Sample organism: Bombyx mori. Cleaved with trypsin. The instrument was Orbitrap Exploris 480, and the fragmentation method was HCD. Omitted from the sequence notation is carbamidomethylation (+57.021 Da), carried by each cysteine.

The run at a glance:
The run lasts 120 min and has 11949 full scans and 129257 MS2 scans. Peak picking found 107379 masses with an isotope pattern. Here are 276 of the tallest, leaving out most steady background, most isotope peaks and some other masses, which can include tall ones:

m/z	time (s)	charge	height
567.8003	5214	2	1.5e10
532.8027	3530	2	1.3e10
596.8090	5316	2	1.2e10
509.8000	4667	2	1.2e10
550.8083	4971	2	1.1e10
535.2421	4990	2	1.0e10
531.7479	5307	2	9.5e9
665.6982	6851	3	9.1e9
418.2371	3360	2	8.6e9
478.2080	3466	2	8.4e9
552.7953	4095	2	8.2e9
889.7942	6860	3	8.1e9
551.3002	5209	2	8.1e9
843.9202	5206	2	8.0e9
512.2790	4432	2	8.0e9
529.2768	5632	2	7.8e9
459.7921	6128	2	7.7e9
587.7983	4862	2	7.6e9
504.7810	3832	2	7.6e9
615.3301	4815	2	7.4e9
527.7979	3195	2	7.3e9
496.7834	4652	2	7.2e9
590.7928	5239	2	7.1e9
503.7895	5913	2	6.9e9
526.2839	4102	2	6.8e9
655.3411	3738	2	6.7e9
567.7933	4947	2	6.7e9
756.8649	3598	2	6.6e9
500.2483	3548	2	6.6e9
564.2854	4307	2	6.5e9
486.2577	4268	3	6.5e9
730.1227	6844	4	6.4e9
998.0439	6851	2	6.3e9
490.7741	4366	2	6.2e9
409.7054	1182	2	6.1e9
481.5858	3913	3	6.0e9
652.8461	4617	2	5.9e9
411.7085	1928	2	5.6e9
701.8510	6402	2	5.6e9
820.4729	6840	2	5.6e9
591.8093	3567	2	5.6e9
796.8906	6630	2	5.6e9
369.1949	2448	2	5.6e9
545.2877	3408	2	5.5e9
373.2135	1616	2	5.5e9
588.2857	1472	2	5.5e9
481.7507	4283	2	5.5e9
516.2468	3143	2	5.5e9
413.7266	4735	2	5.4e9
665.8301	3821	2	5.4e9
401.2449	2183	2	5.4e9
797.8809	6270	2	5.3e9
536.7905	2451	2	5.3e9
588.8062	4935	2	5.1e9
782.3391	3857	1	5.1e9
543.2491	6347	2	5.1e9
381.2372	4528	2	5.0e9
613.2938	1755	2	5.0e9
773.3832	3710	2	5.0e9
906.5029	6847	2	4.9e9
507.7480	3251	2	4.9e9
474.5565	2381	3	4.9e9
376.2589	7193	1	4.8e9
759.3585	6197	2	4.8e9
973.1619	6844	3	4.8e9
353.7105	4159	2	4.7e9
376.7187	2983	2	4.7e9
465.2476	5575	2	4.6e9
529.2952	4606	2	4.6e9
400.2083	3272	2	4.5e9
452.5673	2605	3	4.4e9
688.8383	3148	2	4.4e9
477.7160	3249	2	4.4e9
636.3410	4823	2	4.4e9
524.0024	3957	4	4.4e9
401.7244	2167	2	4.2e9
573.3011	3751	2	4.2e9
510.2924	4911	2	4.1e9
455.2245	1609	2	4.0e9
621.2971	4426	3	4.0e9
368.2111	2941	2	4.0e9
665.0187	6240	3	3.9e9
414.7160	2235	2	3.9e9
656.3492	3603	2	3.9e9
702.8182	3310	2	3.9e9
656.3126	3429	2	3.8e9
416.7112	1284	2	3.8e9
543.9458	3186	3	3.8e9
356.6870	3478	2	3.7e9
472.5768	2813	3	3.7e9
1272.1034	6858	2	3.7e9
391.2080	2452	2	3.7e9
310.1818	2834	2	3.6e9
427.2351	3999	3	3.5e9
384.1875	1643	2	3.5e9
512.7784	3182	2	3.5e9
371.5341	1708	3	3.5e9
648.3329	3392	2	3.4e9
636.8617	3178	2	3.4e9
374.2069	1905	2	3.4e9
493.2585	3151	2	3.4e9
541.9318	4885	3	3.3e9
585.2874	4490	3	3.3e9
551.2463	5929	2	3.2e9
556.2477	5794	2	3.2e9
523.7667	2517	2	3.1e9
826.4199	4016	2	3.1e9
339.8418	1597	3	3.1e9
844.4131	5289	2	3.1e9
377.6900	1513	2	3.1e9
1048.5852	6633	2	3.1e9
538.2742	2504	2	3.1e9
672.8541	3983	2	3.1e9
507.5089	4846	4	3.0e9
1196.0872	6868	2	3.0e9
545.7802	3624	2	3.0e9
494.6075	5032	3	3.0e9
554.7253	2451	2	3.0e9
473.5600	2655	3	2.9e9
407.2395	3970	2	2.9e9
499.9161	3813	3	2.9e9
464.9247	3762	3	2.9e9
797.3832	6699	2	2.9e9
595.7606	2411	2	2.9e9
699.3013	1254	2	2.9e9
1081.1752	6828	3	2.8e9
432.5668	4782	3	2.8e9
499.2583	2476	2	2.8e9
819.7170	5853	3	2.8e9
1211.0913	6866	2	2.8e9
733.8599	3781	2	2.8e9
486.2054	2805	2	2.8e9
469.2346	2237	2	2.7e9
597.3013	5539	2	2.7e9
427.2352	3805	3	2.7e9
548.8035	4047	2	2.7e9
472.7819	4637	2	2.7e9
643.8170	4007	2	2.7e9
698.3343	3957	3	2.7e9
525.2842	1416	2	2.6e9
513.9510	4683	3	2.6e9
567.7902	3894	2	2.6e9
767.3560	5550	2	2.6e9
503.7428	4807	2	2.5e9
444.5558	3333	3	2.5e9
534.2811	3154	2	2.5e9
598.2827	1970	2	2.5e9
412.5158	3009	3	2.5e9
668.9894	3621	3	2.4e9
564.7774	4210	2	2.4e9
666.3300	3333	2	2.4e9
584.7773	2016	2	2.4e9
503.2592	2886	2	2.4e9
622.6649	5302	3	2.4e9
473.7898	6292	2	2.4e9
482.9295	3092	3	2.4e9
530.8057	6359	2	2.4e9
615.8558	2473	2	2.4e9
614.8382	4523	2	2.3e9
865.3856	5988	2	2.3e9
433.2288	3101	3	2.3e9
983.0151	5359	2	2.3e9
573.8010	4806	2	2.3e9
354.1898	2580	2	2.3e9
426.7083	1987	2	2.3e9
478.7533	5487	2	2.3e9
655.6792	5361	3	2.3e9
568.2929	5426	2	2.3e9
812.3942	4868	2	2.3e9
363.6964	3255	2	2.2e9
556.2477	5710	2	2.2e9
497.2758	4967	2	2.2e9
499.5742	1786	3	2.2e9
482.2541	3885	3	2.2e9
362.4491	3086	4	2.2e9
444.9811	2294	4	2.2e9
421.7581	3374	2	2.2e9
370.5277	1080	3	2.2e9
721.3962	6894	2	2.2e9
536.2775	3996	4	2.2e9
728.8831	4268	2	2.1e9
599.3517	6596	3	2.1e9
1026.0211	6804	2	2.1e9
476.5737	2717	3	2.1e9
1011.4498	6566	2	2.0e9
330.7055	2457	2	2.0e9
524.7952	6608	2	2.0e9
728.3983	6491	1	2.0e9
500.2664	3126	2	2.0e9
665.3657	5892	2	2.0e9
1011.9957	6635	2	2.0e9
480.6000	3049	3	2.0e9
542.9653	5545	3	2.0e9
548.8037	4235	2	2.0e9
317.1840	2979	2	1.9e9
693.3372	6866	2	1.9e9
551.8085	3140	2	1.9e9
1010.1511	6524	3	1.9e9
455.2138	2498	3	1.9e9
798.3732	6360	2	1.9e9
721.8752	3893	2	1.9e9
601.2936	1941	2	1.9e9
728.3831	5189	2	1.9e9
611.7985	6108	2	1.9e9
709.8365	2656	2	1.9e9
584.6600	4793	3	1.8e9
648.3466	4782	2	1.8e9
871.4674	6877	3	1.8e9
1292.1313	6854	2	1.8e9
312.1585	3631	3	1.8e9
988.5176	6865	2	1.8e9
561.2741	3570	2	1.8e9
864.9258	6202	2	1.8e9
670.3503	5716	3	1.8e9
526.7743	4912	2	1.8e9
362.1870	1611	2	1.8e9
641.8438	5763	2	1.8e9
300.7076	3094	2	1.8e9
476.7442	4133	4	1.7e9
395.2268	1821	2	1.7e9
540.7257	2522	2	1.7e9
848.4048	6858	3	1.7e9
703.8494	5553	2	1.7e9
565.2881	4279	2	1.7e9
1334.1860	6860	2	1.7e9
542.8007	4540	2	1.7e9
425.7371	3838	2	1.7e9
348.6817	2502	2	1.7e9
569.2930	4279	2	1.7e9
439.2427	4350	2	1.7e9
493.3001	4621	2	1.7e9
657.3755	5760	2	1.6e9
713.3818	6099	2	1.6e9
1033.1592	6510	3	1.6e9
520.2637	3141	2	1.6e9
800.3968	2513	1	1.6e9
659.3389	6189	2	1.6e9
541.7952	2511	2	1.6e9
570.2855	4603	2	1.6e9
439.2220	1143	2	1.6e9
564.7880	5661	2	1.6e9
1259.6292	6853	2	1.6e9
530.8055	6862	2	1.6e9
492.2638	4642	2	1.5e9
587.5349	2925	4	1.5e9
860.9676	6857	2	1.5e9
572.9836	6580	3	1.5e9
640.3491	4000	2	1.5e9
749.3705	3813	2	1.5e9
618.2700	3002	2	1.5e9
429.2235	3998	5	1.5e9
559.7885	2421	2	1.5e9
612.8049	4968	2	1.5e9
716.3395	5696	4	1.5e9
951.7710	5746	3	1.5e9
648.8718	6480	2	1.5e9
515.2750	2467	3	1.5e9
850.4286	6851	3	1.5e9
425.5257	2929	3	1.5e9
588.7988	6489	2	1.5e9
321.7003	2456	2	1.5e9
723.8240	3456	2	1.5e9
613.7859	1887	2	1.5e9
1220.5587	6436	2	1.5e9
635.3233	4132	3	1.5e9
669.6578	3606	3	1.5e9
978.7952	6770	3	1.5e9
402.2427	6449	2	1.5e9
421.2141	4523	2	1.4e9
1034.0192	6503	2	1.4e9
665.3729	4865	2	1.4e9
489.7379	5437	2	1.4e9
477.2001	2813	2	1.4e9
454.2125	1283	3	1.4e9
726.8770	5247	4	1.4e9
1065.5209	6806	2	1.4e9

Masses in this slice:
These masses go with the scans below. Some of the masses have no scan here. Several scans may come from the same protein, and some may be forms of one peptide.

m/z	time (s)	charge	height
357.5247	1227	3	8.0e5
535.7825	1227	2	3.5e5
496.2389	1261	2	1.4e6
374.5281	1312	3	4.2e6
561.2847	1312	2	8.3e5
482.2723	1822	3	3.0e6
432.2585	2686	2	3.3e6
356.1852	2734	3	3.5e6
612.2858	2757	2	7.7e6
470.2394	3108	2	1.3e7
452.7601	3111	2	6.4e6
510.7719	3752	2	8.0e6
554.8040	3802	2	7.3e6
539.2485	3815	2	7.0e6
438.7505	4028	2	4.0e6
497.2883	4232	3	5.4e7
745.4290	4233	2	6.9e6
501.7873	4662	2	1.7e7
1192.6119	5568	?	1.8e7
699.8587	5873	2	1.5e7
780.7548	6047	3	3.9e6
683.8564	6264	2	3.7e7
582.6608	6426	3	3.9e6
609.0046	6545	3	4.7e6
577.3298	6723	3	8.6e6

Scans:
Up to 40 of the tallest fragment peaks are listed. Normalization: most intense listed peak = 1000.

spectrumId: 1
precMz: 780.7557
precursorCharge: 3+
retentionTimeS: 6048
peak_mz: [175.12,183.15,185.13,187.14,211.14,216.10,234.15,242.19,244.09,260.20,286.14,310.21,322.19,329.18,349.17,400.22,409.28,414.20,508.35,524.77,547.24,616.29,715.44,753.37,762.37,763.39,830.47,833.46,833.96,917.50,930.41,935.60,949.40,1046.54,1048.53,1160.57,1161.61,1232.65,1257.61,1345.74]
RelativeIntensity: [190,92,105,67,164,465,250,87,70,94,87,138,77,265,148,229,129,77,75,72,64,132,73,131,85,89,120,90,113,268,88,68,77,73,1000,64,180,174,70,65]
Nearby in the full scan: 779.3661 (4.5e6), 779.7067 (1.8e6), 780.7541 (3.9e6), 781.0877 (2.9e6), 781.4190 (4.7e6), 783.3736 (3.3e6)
Sequence: IKPLVVVADMNNESDVENIIK (high)
From: Short-chain dehydrogenease/reductase 2 (692845, Q2F651)
Labelled peaks: 917.50 [y8], 830.47 [y7], 260.20 [y2], 242.19 [b2], 715.44 [y6], 1046.54 [y9], 1257.61 [y11-NH3], 935.60 [b9], 187.14 [y3++], 1160.57 [y10]
Likely also present: SQIALPAQGMIEFR (2+), giving 175.12 [y1], 216.10 [b2], 322.19 [y2], 329.18 [b3], 400.22 [b4], 1048.53 [y9], 1161.61 [y10], 1232.65 [y11], 1345.74 [y12]

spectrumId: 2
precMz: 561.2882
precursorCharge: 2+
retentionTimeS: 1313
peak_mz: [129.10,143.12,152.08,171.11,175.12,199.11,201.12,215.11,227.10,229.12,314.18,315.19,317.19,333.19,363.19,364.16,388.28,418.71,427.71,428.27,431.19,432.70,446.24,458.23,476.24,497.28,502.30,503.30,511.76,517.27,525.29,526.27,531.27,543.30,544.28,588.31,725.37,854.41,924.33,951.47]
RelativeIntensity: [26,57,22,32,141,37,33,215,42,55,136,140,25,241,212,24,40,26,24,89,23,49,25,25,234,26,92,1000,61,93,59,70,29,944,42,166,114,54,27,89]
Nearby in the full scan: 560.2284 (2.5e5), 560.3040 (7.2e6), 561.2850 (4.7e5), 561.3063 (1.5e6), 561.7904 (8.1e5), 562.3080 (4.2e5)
Sequence: VAPEHAAEAAR (very high)
From: Saccharopine dehydrogenase NADP binding domain-containing protein (A0A8R2LX90)
Labelled peaks: 476.24 [y9++], 363.19 [y7++], 588.31 [y6], 175.12 [y1], 725.37 [y7], 517.27 [y5], 951.47 [y9], 511.76 [y10++], 143.12 [a2], 854.41 [y8], 171.11 [b2], 418.71 [y8-H2O++], 446.24 [y4], 317.19 [y3], 364.16 [internal-PEH], 427.71 [y8++]

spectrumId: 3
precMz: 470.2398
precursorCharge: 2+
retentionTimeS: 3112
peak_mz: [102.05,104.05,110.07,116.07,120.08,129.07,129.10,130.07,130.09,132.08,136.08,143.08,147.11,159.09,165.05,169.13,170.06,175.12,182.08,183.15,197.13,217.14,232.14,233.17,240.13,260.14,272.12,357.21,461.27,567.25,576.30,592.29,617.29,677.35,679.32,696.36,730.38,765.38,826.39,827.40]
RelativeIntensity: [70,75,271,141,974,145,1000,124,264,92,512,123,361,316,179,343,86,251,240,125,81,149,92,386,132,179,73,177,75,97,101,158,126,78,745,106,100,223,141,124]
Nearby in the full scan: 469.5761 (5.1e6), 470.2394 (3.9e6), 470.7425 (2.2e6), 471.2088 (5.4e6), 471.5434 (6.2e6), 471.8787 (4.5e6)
Sequence: LFSGGMATR (moderate)
From: Saccharopine dehydrogenase NADP binding domain-containing protein (A0A8R2LX90), if the peptide is right
Labelled peaks: 120.08 [imm(F)], 679.32 [y7], 233.17 [a2], 175.12 [y1], 592.29 [y6], 826.39 [y8], 104.05 [imm(M)]

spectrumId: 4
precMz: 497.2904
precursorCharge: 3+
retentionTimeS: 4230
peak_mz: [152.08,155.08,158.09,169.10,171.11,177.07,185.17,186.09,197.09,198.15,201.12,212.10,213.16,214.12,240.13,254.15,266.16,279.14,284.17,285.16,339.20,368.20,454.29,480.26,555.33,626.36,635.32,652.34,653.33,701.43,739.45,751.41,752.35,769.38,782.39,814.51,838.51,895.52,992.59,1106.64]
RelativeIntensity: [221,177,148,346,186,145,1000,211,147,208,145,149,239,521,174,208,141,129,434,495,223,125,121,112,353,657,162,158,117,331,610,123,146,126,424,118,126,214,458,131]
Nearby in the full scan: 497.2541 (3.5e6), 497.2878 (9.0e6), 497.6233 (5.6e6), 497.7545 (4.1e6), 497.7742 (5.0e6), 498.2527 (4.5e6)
Sequence: VNAVNPGVIATGLHK (very high)
From: Short-chain dehydrogenease/reductase 2 (692845, Q2F651)
Labelled peaks: 185.17 [internal-VI-CO], 626.36 [y6], 739.45 [y7], 214.12 [b2], 285.16 [b3], 992.59 [y10], 284.17 [y2], 555.33 [y5], 213.16 [internal-VI], 186.09 [internal-NA], 254.15 [internal-PGV], 171.11 [internal-AV], 155.08 [internal-PG], 635.32 [b7-NH3], 652.34 [b7], 212.10 [internal-NP], 158.09 [internal-NA-CO], 197.09 [b2-NH3], 266.16 [y2-H2O], 1106.64 [y11], 838.51 [y8], 368.20 [internal-VNPG], 751.41 [b8], 480.26 [b5-H2O]

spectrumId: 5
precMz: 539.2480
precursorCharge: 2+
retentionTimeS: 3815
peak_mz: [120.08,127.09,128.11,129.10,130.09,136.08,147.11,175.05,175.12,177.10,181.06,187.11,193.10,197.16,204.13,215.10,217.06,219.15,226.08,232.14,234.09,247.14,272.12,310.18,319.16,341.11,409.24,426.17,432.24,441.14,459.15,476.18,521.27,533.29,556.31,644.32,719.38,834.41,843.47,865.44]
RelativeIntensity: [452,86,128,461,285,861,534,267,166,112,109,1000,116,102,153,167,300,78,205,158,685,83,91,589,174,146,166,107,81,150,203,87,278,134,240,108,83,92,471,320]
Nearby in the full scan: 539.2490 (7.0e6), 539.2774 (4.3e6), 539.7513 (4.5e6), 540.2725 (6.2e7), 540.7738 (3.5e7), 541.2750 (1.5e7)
Sequence: ENDYFVYK (very high)
From: Sex-specific storage-protein 2 (SP2, P20613)
Labelled peaks: 136.08 [imm(Y)], 310.18 [y2], 147.11 [y1], 129.10 [y1-H2O], 120.08 [imm(F)], 130.09 [y1-NH3], 556.31 [y4], 226.08 [b2-H2O], 409.24 [y3], 341.11 [b3-H2O], 426.17 [internal-DYF], 834.41 [y6], 719.38 [y5]

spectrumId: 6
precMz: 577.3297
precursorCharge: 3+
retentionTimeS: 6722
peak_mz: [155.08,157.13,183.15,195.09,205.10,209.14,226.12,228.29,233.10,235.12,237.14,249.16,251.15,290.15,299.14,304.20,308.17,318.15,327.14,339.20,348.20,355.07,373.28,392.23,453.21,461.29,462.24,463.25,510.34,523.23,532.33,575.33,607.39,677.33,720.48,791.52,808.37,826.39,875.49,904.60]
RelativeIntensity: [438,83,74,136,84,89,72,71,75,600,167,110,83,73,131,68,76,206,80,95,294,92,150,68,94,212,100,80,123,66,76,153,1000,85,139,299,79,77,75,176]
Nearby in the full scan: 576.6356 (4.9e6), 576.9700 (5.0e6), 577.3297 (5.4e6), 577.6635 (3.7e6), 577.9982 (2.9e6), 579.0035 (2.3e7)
Sequence: GPYYLTMLAIPHLIK (very high)
From: Short-chain dehydrogenease/reductase 2 (692845, Q2F651)
Labelled peaks: 607.39 [y5], 235.12 [internal-PH], 155.08 [b2], 791.52 [y7], 348.20 [internal-IPH], 461.29 [internal-IPHL], 318.15 [b3], 904.60 [y8], 373.28 [y3], 720.48 [y6], 299.14 [internal-YY-CO], 510.34 [y4], 677.33 [b6-H2O], 205.10 [internal-TM-CO], 251.15 [internal-HL], 327.14 [internal-YY], 808.37 [b7-H2O], 826.39 [b7], 233.10 [internal-TM], 290.15 [a3], 304.20 [y5++]

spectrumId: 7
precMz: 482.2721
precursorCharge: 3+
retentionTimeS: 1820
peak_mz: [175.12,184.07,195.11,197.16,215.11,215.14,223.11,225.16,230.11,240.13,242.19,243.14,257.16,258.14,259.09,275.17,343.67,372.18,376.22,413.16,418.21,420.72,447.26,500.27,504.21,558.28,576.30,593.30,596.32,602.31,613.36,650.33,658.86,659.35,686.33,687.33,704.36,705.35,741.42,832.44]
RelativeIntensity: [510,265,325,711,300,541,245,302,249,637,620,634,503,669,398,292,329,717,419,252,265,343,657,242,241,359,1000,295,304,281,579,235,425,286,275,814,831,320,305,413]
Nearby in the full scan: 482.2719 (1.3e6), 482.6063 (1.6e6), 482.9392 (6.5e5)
Sequence: KLEELKQEATQK (very high)
From: Saccharopine dehydrogenase NADP binding domain-containing protein (A0A8R2LX90)
Labelled peaks: 576.30 [y5], 704.36 [y6], 687.33 [y6-NH3], 372.18 [internal-LEE], 258.14 [y2-NH3], 447.26 [y4], 243.14 [internal-LE], 242.19 [b2], 613.36 [b5], 215.14 [internal-LE-CO], 257.16 [y2-H2O], 658.86 [y11++], 376.22 [y3], 832.44 [y7], 259.09 [internal-EE], 558.28 [y5-H2O], 343.67 [y6-H2O++], 596.32 [b5-NH3], 225.16 [b2-NH3], 593.30 [y10-H2O++], 275.17 [y2], 602.31 [y10++], 230.11 [internal-TQ], 500.27 [b4], 650.33 [y11-NH3++]

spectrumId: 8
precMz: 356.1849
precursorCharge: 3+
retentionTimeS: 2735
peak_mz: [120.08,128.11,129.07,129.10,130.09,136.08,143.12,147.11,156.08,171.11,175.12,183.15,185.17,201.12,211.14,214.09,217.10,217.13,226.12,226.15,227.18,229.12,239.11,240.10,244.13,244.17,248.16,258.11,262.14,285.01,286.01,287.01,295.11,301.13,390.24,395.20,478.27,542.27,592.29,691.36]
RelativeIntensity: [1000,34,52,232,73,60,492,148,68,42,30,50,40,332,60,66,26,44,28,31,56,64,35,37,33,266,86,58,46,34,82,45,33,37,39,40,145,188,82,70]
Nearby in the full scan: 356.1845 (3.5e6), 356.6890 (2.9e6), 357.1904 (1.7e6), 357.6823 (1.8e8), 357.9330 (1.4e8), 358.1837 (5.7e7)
Sequence: FDIVSDKKD (very high)
From: Saccharopine dehydrogenase NADP binding domain-containing protein (A0A8R2LX90)
Labelled peaks: 120.08 [imm(F)], 592.29 [y5], 691.36 [y6], 262.14 [y2], 390.24 [y3], 244.13 [y2-H2O]

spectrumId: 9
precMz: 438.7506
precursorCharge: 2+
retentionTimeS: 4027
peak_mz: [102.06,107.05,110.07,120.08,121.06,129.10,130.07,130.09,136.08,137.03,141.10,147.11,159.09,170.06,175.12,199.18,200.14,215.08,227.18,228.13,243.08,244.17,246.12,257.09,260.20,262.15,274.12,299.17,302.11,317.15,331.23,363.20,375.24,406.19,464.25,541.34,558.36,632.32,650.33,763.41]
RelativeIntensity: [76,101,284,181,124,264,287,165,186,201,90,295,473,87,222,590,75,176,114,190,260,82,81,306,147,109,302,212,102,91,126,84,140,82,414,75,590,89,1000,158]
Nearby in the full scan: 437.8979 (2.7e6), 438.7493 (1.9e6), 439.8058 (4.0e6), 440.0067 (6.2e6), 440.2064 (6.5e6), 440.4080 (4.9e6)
Sequence: LLWTTSR (high)
From: Armadillo segment polarity protein (A0A8R2C9X5)
Labelled peaks: 650.33 [y5], 199.18 [a2], 159.09 [imm(W)], 464.25 [y4], 175.12 [y1], 763.41 [y6], 227.18 [b2], 262.15 [y2], 317.15 [y5-NH3++], 632.32 [y5-H2O], 363.20 [y3]

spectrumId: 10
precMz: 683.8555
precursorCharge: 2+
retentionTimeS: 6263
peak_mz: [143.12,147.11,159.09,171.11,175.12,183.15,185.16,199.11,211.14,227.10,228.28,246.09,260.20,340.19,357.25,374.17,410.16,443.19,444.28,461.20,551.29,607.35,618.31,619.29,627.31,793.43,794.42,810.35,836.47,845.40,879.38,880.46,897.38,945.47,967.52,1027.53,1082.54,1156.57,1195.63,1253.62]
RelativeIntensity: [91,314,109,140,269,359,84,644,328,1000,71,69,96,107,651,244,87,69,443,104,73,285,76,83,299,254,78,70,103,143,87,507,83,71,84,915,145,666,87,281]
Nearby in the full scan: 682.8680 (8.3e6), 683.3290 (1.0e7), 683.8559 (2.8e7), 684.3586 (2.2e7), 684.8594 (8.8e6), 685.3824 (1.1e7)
Sequence: IPEFSWYSPIK (very high)
From: Sex-specific storage-protein 2 (SP2, P20613)
Labelled peaks: 227.10 [internal-PE], 1027.53 [y8], 1156.57 [y9], 357.25 [y3], 199.11 [internal-PE-CO], 880.46 [y7], 444.28 [y4], 183.15 [a2], 211.14 [b2], 147.11 [y1], 627.31 [y10++], 607.35 [y5], 1253.62 [y10], 793.43 [y6], 374.17 [internal-PEF], 159.09 [imm(W)], 340.19 [b3], 461.20 [internal-PEFS], 260.20 [y2], 618.31 [y10-H2O++], 810.35 [internal-PEFSWY]

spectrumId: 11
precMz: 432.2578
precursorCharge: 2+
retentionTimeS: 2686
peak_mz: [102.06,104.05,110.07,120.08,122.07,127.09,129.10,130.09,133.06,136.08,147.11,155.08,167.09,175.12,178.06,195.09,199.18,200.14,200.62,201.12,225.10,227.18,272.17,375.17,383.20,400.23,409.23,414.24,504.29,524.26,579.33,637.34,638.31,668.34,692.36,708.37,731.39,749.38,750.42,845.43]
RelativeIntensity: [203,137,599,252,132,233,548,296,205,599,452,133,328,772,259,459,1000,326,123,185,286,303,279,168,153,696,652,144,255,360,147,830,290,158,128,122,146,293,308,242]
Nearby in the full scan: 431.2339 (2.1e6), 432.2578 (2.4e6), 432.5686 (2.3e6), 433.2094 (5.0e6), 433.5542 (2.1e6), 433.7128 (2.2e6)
Sequence: LLLDHPR (very high)
From: Saccharopine dehydrogenase NADP binding domain-containing protein (A0A8R2LX90)
Labelled peaks: 199.18 [a2], 637.34 [y5], 175.12 [y1], 409.23 [y3], 110.07 [imm(H)], 524.26 [y4], 750.42 [y6], 227.18 [b2], 272.17 [y2]

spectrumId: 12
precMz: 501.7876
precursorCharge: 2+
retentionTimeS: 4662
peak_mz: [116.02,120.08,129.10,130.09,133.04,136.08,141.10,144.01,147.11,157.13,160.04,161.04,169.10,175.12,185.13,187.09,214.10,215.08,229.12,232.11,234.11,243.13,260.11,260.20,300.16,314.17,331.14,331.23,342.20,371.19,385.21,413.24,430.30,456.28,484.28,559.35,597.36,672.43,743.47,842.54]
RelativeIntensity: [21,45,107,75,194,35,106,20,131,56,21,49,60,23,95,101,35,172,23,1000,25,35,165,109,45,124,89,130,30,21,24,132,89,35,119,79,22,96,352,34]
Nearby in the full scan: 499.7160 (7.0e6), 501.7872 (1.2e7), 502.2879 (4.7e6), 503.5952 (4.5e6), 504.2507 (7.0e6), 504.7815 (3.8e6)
Sequence: CVALEVALK (very high)
From: Short-chain dehydrogenease/reductase 2 (692845, Q2F651)
Labelled peaks: 232.11 [a2], 743.47 [y7], 133.04 [a1], 260.11 [b2], 413.24 [internal-VALE], 147.11 [y1], 331.23 [y3], 314.17 [internal-ALE], 260.20 [y2], 129.10 [y1-H2O], 672.43 [y6], 185.13 [internal-AL], 430.30 [y4], 331.14 [b3], 559.35 [y5], 130.09 [y1-NH3], 157.13 [internal-AL-CO], 300.16 [internal-EVA], 243.13 [internal-LE], 842.54 [y8], 342.20 [internal-LEV], 229.12 [internal-EV]

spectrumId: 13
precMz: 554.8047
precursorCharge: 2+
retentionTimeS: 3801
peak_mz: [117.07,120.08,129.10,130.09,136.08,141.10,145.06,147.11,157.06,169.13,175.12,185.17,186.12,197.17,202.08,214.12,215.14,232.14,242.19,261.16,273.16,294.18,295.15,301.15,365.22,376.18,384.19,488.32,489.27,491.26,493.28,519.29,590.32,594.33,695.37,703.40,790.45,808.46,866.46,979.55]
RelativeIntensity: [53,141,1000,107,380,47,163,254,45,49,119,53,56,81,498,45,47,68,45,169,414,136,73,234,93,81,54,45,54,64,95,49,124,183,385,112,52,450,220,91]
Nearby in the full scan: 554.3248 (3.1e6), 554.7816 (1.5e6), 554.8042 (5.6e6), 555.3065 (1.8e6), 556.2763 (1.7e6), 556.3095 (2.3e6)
Sequence: SGGVLTTGAAFK (very high)
From: Saccharopine dehydrogenase NADP binding domain-containing protein (A0A8R2LX90)
Labelled peaks: 129.10 [y1-H2O], 202.08 [b3], 808.46 [y8], 273.16 [a4], 695.37 [y7], 147.11 [y1], 301.15 [b4], 594.33 [y6], 145.06 [b2], 120.08 [imm(F)], 294.18 [y2], 130.09 [y1-NH3], 493.28 [y5], 365.22 [y3], 117.07 [a2], 790.45 [y8-H2O], 215.14 [internal-LT], 214.12 [internal-GGV]

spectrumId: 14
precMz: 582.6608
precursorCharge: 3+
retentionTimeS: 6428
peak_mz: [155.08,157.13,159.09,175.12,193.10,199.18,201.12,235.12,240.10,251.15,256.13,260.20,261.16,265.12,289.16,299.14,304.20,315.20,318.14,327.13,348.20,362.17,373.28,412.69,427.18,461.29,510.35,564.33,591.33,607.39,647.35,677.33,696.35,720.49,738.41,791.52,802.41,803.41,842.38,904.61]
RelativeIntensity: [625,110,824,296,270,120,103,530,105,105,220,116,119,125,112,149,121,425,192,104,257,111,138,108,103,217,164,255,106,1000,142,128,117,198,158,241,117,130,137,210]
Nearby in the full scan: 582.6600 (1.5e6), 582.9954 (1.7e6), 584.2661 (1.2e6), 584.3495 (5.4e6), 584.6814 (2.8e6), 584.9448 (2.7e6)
Compared with scan 6, this peptide measures about 15.99 Da heavier. The peaks in common include scan 6's b3, y3, y4, y5, y5++, y6, y7 and y8. Shifted by that mass: scan 6's b7 to 842.38.
Sequence: GPYYLTM(ox)LAIPHLIK (very high)
From: Short-chain dehydrogenease/reductase 2 (692845, Q2F651)
Labelled peaks: 607.39 [y5], 155.08 [b2], 348.20 [internal-IPH], 791.52 [y7], 461.29 [internal-IPHL], 904.61 [y8], 720.49 [y6], 318.14 [b3], 510.35 [y4], 373.28 [y3], 842.38 [b7], 677.33 [b6-H2O], 304.20 [y5++], 260.20 [y2], 362.17 [internal-LTM(ox)]

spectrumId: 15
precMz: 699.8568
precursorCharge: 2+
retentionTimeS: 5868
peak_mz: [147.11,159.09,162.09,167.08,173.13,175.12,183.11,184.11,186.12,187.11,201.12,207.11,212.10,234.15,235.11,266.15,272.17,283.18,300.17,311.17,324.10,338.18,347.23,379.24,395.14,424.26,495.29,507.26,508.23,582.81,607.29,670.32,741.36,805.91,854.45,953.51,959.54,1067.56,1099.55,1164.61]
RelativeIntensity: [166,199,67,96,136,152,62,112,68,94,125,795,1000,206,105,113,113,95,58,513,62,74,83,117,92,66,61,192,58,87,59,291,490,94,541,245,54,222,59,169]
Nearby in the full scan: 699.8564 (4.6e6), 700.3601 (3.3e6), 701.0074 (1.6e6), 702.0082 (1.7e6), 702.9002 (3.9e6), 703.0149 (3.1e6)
Sequence: SFPNVLAYCISK (very high)
From: Short-chain dehydrogenease/reductase 2 (692845, Q2F651)
Labelled peaks: 212.10 [internal-PN], 207.11 [a2], 854.45 [y7], 311.17 [internal-PNV], 741.36 [y6], 670.32 [y5], 953.51 [y8], 1067.56 [y9], 234.15 [y2], 507.26 [y4], 1164.61 [y10], 147.11 [y1], 173.13 [internal-IS-CO], 201.12 [internal-IS], 184.11 [internal-PN-CO], 235.11 [b2], 395.14 [internal-AYC], 582.81 [y10++], 347.23 [y3], 424.26 [internal-PNVL], 324.10 [internal-YC], 183.11 [internal-IS-H2O], 495.29 [internal-PNVLA]

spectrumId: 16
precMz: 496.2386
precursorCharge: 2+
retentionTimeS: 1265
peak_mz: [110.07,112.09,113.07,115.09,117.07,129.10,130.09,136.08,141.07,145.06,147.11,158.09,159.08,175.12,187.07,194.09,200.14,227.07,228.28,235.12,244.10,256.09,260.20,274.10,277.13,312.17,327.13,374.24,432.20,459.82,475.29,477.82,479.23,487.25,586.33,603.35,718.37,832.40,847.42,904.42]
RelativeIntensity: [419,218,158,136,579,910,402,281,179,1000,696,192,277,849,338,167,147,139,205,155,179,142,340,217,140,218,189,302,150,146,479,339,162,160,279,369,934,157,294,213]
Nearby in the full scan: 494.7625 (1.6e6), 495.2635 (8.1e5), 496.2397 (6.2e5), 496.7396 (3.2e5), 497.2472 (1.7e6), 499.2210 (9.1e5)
Sequence: SGEDQTNLK (very high)
From: Saccharopine dehydrogenase NADP binding domain-containing protein (A0A8R2LX90)
Labelled peaks: 145.06 [b2], 718.37 [y6], 129.10 [y1-H2O], 147.11 [y1], 117.07 [a2], 475.29 [y4], 130.09 [y1-NH3], 603.35 [y5], 260.20 [y2], 187.07 [internal-GE], 374.24 [y3], 847.42 [y7], 586.33 [y5-NH3], 159.08 [internal-GE-CO], 274.10 [b3], 244.10 [internal-DQ], 256.09 [b3-H2O]

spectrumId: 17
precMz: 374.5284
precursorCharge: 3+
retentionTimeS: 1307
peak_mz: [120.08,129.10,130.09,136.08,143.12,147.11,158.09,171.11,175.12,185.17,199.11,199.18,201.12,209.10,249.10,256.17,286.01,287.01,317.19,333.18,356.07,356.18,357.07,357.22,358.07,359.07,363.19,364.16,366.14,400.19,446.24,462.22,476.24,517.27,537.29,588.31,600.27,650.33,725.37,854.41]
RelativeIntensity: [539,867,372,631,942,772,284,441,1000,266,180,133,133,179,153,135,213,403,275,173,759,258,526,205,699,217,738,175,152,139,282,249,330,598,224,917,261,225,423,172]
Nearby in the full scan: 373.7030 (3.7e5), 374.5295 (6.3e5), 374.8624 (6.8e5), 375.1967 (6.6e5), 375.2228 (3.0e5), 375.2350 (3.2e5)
The same neutral mass as scan 2, in a different charge state and at about the same time. Recurring here: that scan's y3, y4, y5, y6, y7, y7++, y8 and y9++.
Sequence: VAPEHAAEAAR (very high)
From: Saccharopine dehydrogenase NADP binding domain-containing protein (A0A8R2LX90)
Labelled peaks: 175.12 [y1], 143.12 [a2], 588.31 [y6], 363.19 [y7++], 517.27 [y5], 171.11 [b2], 725.37 [y7], 476.24 [y9++], 158.09 [y1-NH3], 446.24 [y4], 317.19 [y3], 209.10 [internal-HA], 364.16 [internal-PEH], 854.41 [y8]

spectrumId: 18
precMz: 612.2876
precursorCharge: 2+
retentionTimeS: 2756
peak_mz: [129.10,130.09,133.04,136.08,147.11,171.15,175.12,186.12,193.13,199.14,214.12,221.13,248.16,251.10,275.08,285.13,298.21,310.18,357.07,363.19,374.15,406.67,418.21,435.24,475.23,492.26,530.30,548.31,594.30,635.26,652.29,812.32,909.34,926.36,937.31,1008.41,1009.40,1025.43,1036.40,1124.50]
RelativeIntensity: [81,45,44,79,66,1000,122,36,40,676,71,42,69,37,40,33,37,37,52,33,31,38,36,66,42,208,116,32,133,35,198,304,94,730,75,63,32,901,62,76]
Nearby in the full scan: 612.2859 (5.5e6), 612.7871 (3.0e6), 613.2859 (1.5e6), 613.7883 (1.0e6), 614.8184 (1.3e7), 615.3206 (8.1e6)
Sequence: VVVNCCGPYR (very high)
From: Saccharopine dehydrogenase NADP binding domain-containing protein (A0A8R2LX90)
Labelled peaks: 171.15 [a2], 1025.43 [y8], 926.36 [y7], 199.14 [b2], 812.32 [y6], 492.26 [y4], 652.29 [y5], 175.12 [y1], 909.34 [y7-NH3], 136.08 [imm(Y)], 1124.50 [y9], 214.12 [internal-VN], 435.24 [y3], 1008.41 [y8-NH3], 133.04 [imm(C(cam))], 475.23 [y4-NH3], 275.08 [internal-NC], 406.67 [y6++], 298.21 [b3], 418.21 [y3-NH3], 186.12 [internal-VN-CO], 635.26 [y5-NH3], 374.15 [internal-VNC]

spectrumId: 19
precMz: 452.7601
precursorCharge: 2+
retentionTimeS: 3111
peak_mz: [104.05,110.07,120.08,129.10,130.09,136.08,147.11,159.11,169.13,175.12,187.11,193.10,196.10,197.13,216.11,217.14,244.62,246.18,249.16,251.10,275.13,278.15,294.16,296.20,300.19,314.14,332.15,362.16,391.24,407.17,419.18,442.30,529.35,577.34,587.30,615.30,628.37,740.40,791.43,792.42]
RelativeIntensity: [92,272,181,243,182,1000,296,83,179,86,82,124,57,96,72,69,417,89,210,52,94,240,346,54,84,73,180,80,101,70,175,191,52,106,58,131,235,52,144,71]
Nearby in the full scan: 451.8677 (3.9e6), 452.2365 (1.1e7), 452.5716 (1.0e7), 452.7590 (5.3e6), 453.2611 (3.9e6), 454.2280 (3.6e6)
Sequence: LYGEPVVK (very high)
From: Saccharopine dehydrogenase NADP binding domain-containing protein (A0A8R2LX90)
Labelled peaks: 136.08 [imm(Y)], 147.11 [y1], 129.10 [y1-H2O], 628.37 [y6], 249.16 [a2], 442.30 [y4], 130.09 [y1-NH3], 791.43 [y7], 246.18 [y2], 296.20 [internal-PVV], 740.40 [b7-H2O]

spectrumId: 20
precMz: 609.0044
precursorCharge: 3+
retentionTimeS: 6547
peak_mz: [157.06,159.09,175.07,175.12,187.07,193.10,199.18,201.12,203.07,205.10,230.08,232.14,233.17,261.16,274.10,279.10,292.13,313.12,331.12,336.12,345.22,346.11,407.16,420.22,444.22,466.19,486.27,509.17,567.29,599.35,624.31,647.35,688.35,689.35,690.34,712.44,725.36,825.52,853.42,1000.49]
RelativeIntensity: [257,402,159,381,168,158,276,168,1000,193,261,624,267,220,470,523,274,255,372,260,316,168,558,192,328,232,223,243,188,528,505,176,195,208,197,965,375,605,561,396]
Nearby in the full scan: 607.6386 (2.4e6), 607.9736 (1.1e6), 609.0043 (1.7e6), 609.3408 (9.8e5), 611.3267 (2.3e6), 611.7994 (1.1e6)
Sequence: TRLDLIIFGATGFTGSR (very high)
From: Saccharopine dehydrogenase NADP binding domain-containing protein (A0A8R2LX90)
Labelled peaks: 712.44 [b6], 825.52 [b7], 853.42 [y9], 599.35 [b5], 624.31 [y6], 1000.49 [y10], 175.12 [y1], 725.36 [y7], 486.27 [b4], 420.22 [y4], 567.29 [y5]

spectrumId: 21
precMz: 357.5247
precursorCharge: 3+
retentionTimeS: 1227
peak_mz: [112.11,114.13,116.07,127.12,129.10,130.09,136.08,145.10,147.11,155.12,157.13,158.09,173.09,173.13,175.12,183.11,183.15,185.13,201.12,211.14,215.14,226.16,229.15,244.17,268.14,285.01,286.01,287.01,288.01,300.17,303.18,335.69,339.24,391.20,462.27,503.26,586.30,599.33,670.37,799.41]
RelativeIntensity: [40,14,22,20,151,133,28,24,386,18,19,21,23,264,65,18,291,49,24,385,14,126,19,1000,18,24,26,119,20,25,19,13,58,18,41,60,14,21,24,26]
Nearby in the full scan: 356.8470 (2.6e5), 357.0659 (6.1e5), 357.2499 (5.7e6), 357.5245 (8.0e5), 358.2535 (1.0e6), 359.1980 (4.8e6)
Sequence: ATVEAHSTVR (very high)
From: Cation-transporting ATPase (A0A8R2M870)
Labelled peaks: 244.17 [a3], 175.12 [y1], 462.27 [y4], 799.41 [y7], 300.17 [y5++], 145.10 [a2], 670.37 [y6], 173.09 [b2], 158.09 [y1-NH3], 599.33 [y5], 391.20 [y7-H2O++], 335.69 [y6++]

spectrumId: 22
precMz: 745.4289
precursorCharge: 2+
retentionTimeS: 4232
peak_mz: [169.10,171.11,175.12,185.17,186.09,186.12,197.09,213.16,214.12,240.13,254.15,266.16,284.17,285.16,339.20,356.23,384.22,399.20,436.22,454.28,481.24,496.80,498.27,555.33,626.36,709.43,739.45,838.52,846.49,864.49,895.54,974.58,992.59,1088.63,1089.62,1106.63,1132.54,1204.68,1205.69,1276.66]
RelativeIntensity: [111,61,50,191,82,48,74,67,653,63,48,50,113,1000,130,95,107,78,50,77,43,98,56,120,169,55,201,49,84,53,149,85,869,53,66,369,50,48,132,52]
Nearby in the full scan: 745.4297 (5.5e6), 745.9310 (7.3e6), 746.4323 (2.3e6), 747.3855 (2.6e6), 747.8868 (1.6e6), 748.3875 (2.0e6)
Same neutral mass as scan 4, at another charge and at about the same time. The peaks in common include scan 4's b3, y2, y5, y6, y7, y8, y10 and y11.
Sequence: VNAVNPGVIATGLHK (very high)
From: Short-chain dehydrogenease/reductase 2 (692845, Q2F651)
Labelled peaks: 285.16 [b3], 992.59 [y10], 214.12 [b2], 1106.63 [y11], 739.45 [y7], 185.17 [internal-VI-CO], 626.36 [y6], 895.54 [y9], 1205.69 [y12], 555.33 [y5], 284.17 [y2], 384.22 [b4], 496.80 [y10++], 356.23 [a4], 974.58 [y10-H2O], 846.49 [b9-H2O], 186.09 [internal-NA], 399.20 [internal-NAVN], 454.28 [y4], 197.09 [b2-NH3], 213.16 [internal-VI], 1089.62 [y11-NH3], 171.11 [internal-AV], 498.27 [b5], 1088.63 [y11-H2O], 864.49 [b9], 266.16 [y2-H2O], 838.52 [y8], 254.15 [internal-PGV], 186.12 [a2], 481.24 [b5-NH3]

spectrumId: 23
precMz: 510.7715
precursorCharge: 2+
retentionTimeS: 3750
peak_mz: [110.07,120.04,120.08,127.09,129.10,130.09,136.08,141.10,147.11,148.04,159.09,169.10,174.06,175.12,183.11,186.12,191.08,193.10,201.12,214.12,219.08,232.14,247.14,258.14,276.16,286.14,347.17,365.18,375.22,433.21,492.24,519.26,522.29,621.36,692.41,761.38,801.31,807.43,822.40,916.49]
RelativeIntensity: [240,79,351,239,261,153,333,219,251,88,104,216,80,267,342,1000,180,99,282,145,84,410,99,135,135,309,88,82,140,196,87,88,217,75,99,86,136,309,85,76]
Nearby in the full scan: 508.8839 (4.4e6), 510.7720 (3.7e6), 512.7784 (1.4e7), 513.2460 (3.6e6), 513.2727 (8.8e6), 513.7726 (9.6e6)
Sequence: NVDAVFVEK (very high)
From: Sex-specific storage-protein 2 (SP2, P20613)
Labelled peaks: 186.12 [a2], 120.08 [imm(F)], 286.14 [internal-VDA], 807.43 [y7], 129.10 [y1-H2O], 147.11 [y1], 522.29 [y4], 433.21 [internal-DAVF], 130.09 [y1-NH3], 214.12 [b2], 375.22 [y3], 276.16 [y2], 258.14 [y2-H2O], 692.41 [y6], 621.36 [y5]

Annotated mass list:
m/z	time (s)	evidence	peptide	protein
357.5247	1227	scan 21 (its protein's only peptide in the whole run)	ATVEAHSTVR	Cation-transporting ATPase (A0A8R2M870) (rests on one peptide)
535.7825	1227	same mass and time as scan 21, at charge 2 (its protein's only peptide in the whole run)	ATVEAHSTVR	Cation-transporting ATPase (A0A8R2M870) (rests on one peptide)
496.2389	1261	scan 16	SGEDQTNLK	Saccharopine dehydrogenase NADP binding domain-containing protein (A0A8R2LX90)
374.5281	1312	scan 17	VAPEHAAEAAR	Saccharopine dehydrogenase NADP binding domain-containing protein (A0A8R2LX90)
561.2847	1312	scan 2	VAPEHAAEAAR	Saccharopine dehydrogenase NADP binding domain-containing protein (A0A8R2LX90)
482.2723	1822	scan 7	KLEELKQEATQK	Saccharopine dehydrogenase NADP binding domain-containing protein (A0A8R2LX90)
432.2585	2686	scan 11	LLLDHPR	Saccharopine dehydrogenase NADP binding domain-containing protein (A0A8R2LX90)
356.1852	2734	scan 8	FDIVSDKKD	Saccharopine dehydrogenase NADP binding domain-containing protein (A0A8R2LX90)
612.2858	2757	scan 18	VVVNCCGPYR	Saccharopine dehydrogenase NADP binding domain-containing protein (A0A8R2LX90)
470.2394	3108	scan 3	LFSGGMATR (uncertain)	Saccharopine dehydrogenase NADP binding domain-containing protein (A0A8R2LX90), if the peptide is right
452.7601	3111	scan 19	LYGEPVVK	Saccharopine dehydrogenase NADP binding domain-containing protein (A0A8R2LX90)
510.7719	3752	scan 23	NVDAVFVEK	SP2
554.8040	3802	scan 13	SGGVLTTGAAFK	Saccharopine dehydrogenase NADP binding domain-containing protein (A0A8R2LX90)
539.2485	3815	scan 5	ENDYFVYK	SP2
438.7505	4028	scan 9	LLWTTSR	Armadillo segment polarity protein (A0A8R2C9X5)
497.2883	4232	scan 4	VNAVNPGVIATGLHK	Short-chain dehydrogenease/reductase 2 (Q2F651)
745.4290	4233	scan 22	VNAVNPGVIATGLHK	Short-chain dehydrogenease/reductase 2 (Q2F651)
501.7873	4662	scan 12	CVALEVALK	Short-chain dehydrogenease/reductase 2 (Q2F651)
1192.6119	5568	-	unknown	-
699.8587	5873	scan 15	SFPNVLAYCISK	Short-chain dehydrogenease/reductase 2 (Q2F651)
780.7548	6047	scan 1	IKPLVVVADMNNESDVENIIK	Short-chain dehydrogenease/reductase 2 (Q2F651)
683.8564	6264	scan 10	IPEFSWYSPIK	SP2
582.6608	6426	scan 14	GPYYLTM(ox)LAIPHLIK	Short-chain dehydrogenease/reductase 2 (Q2F651)
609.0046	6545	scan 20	TRLDLIIFGATGFTGSR	Saccharopine dehydrogenase NADP binding domain-containing protein (A0A8R2LX90)
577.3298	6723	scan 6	GPYYLTMLAIPHLIK	Short-chain dehydrogenease/reductase 2 (Q2F651)

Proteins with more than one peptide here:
- Scans 1, 4, 6, 12, 14, 15 and 22: 5 peptides of Short-chain dehydrogenease/reductase 2 (692845, Q2F651). These scans cover residues 56-76, 118-132, 148-159, 168-176 and 180-194 of its 259 residues.
- Scans 2, 7, 8, 11, 13, 16, 17, 18, 19 and 20: 9 peptides of Saccharopine dehydrogenase NADP binding domain-containing protein (A0A8R2LX90). These scans cover residues 2-18, 44-64, 85-102, 176-186, 302-308, 389-400 and 415-423 of its 423 residues. Scan 3 may belong here too.
- Scans 5, 10 and 23: 3 peptides of Sex-specific storage-protein 2 (SP2, P20613). These scans cover residues 29-37, 202-209 and 288-298 of its 704 residues.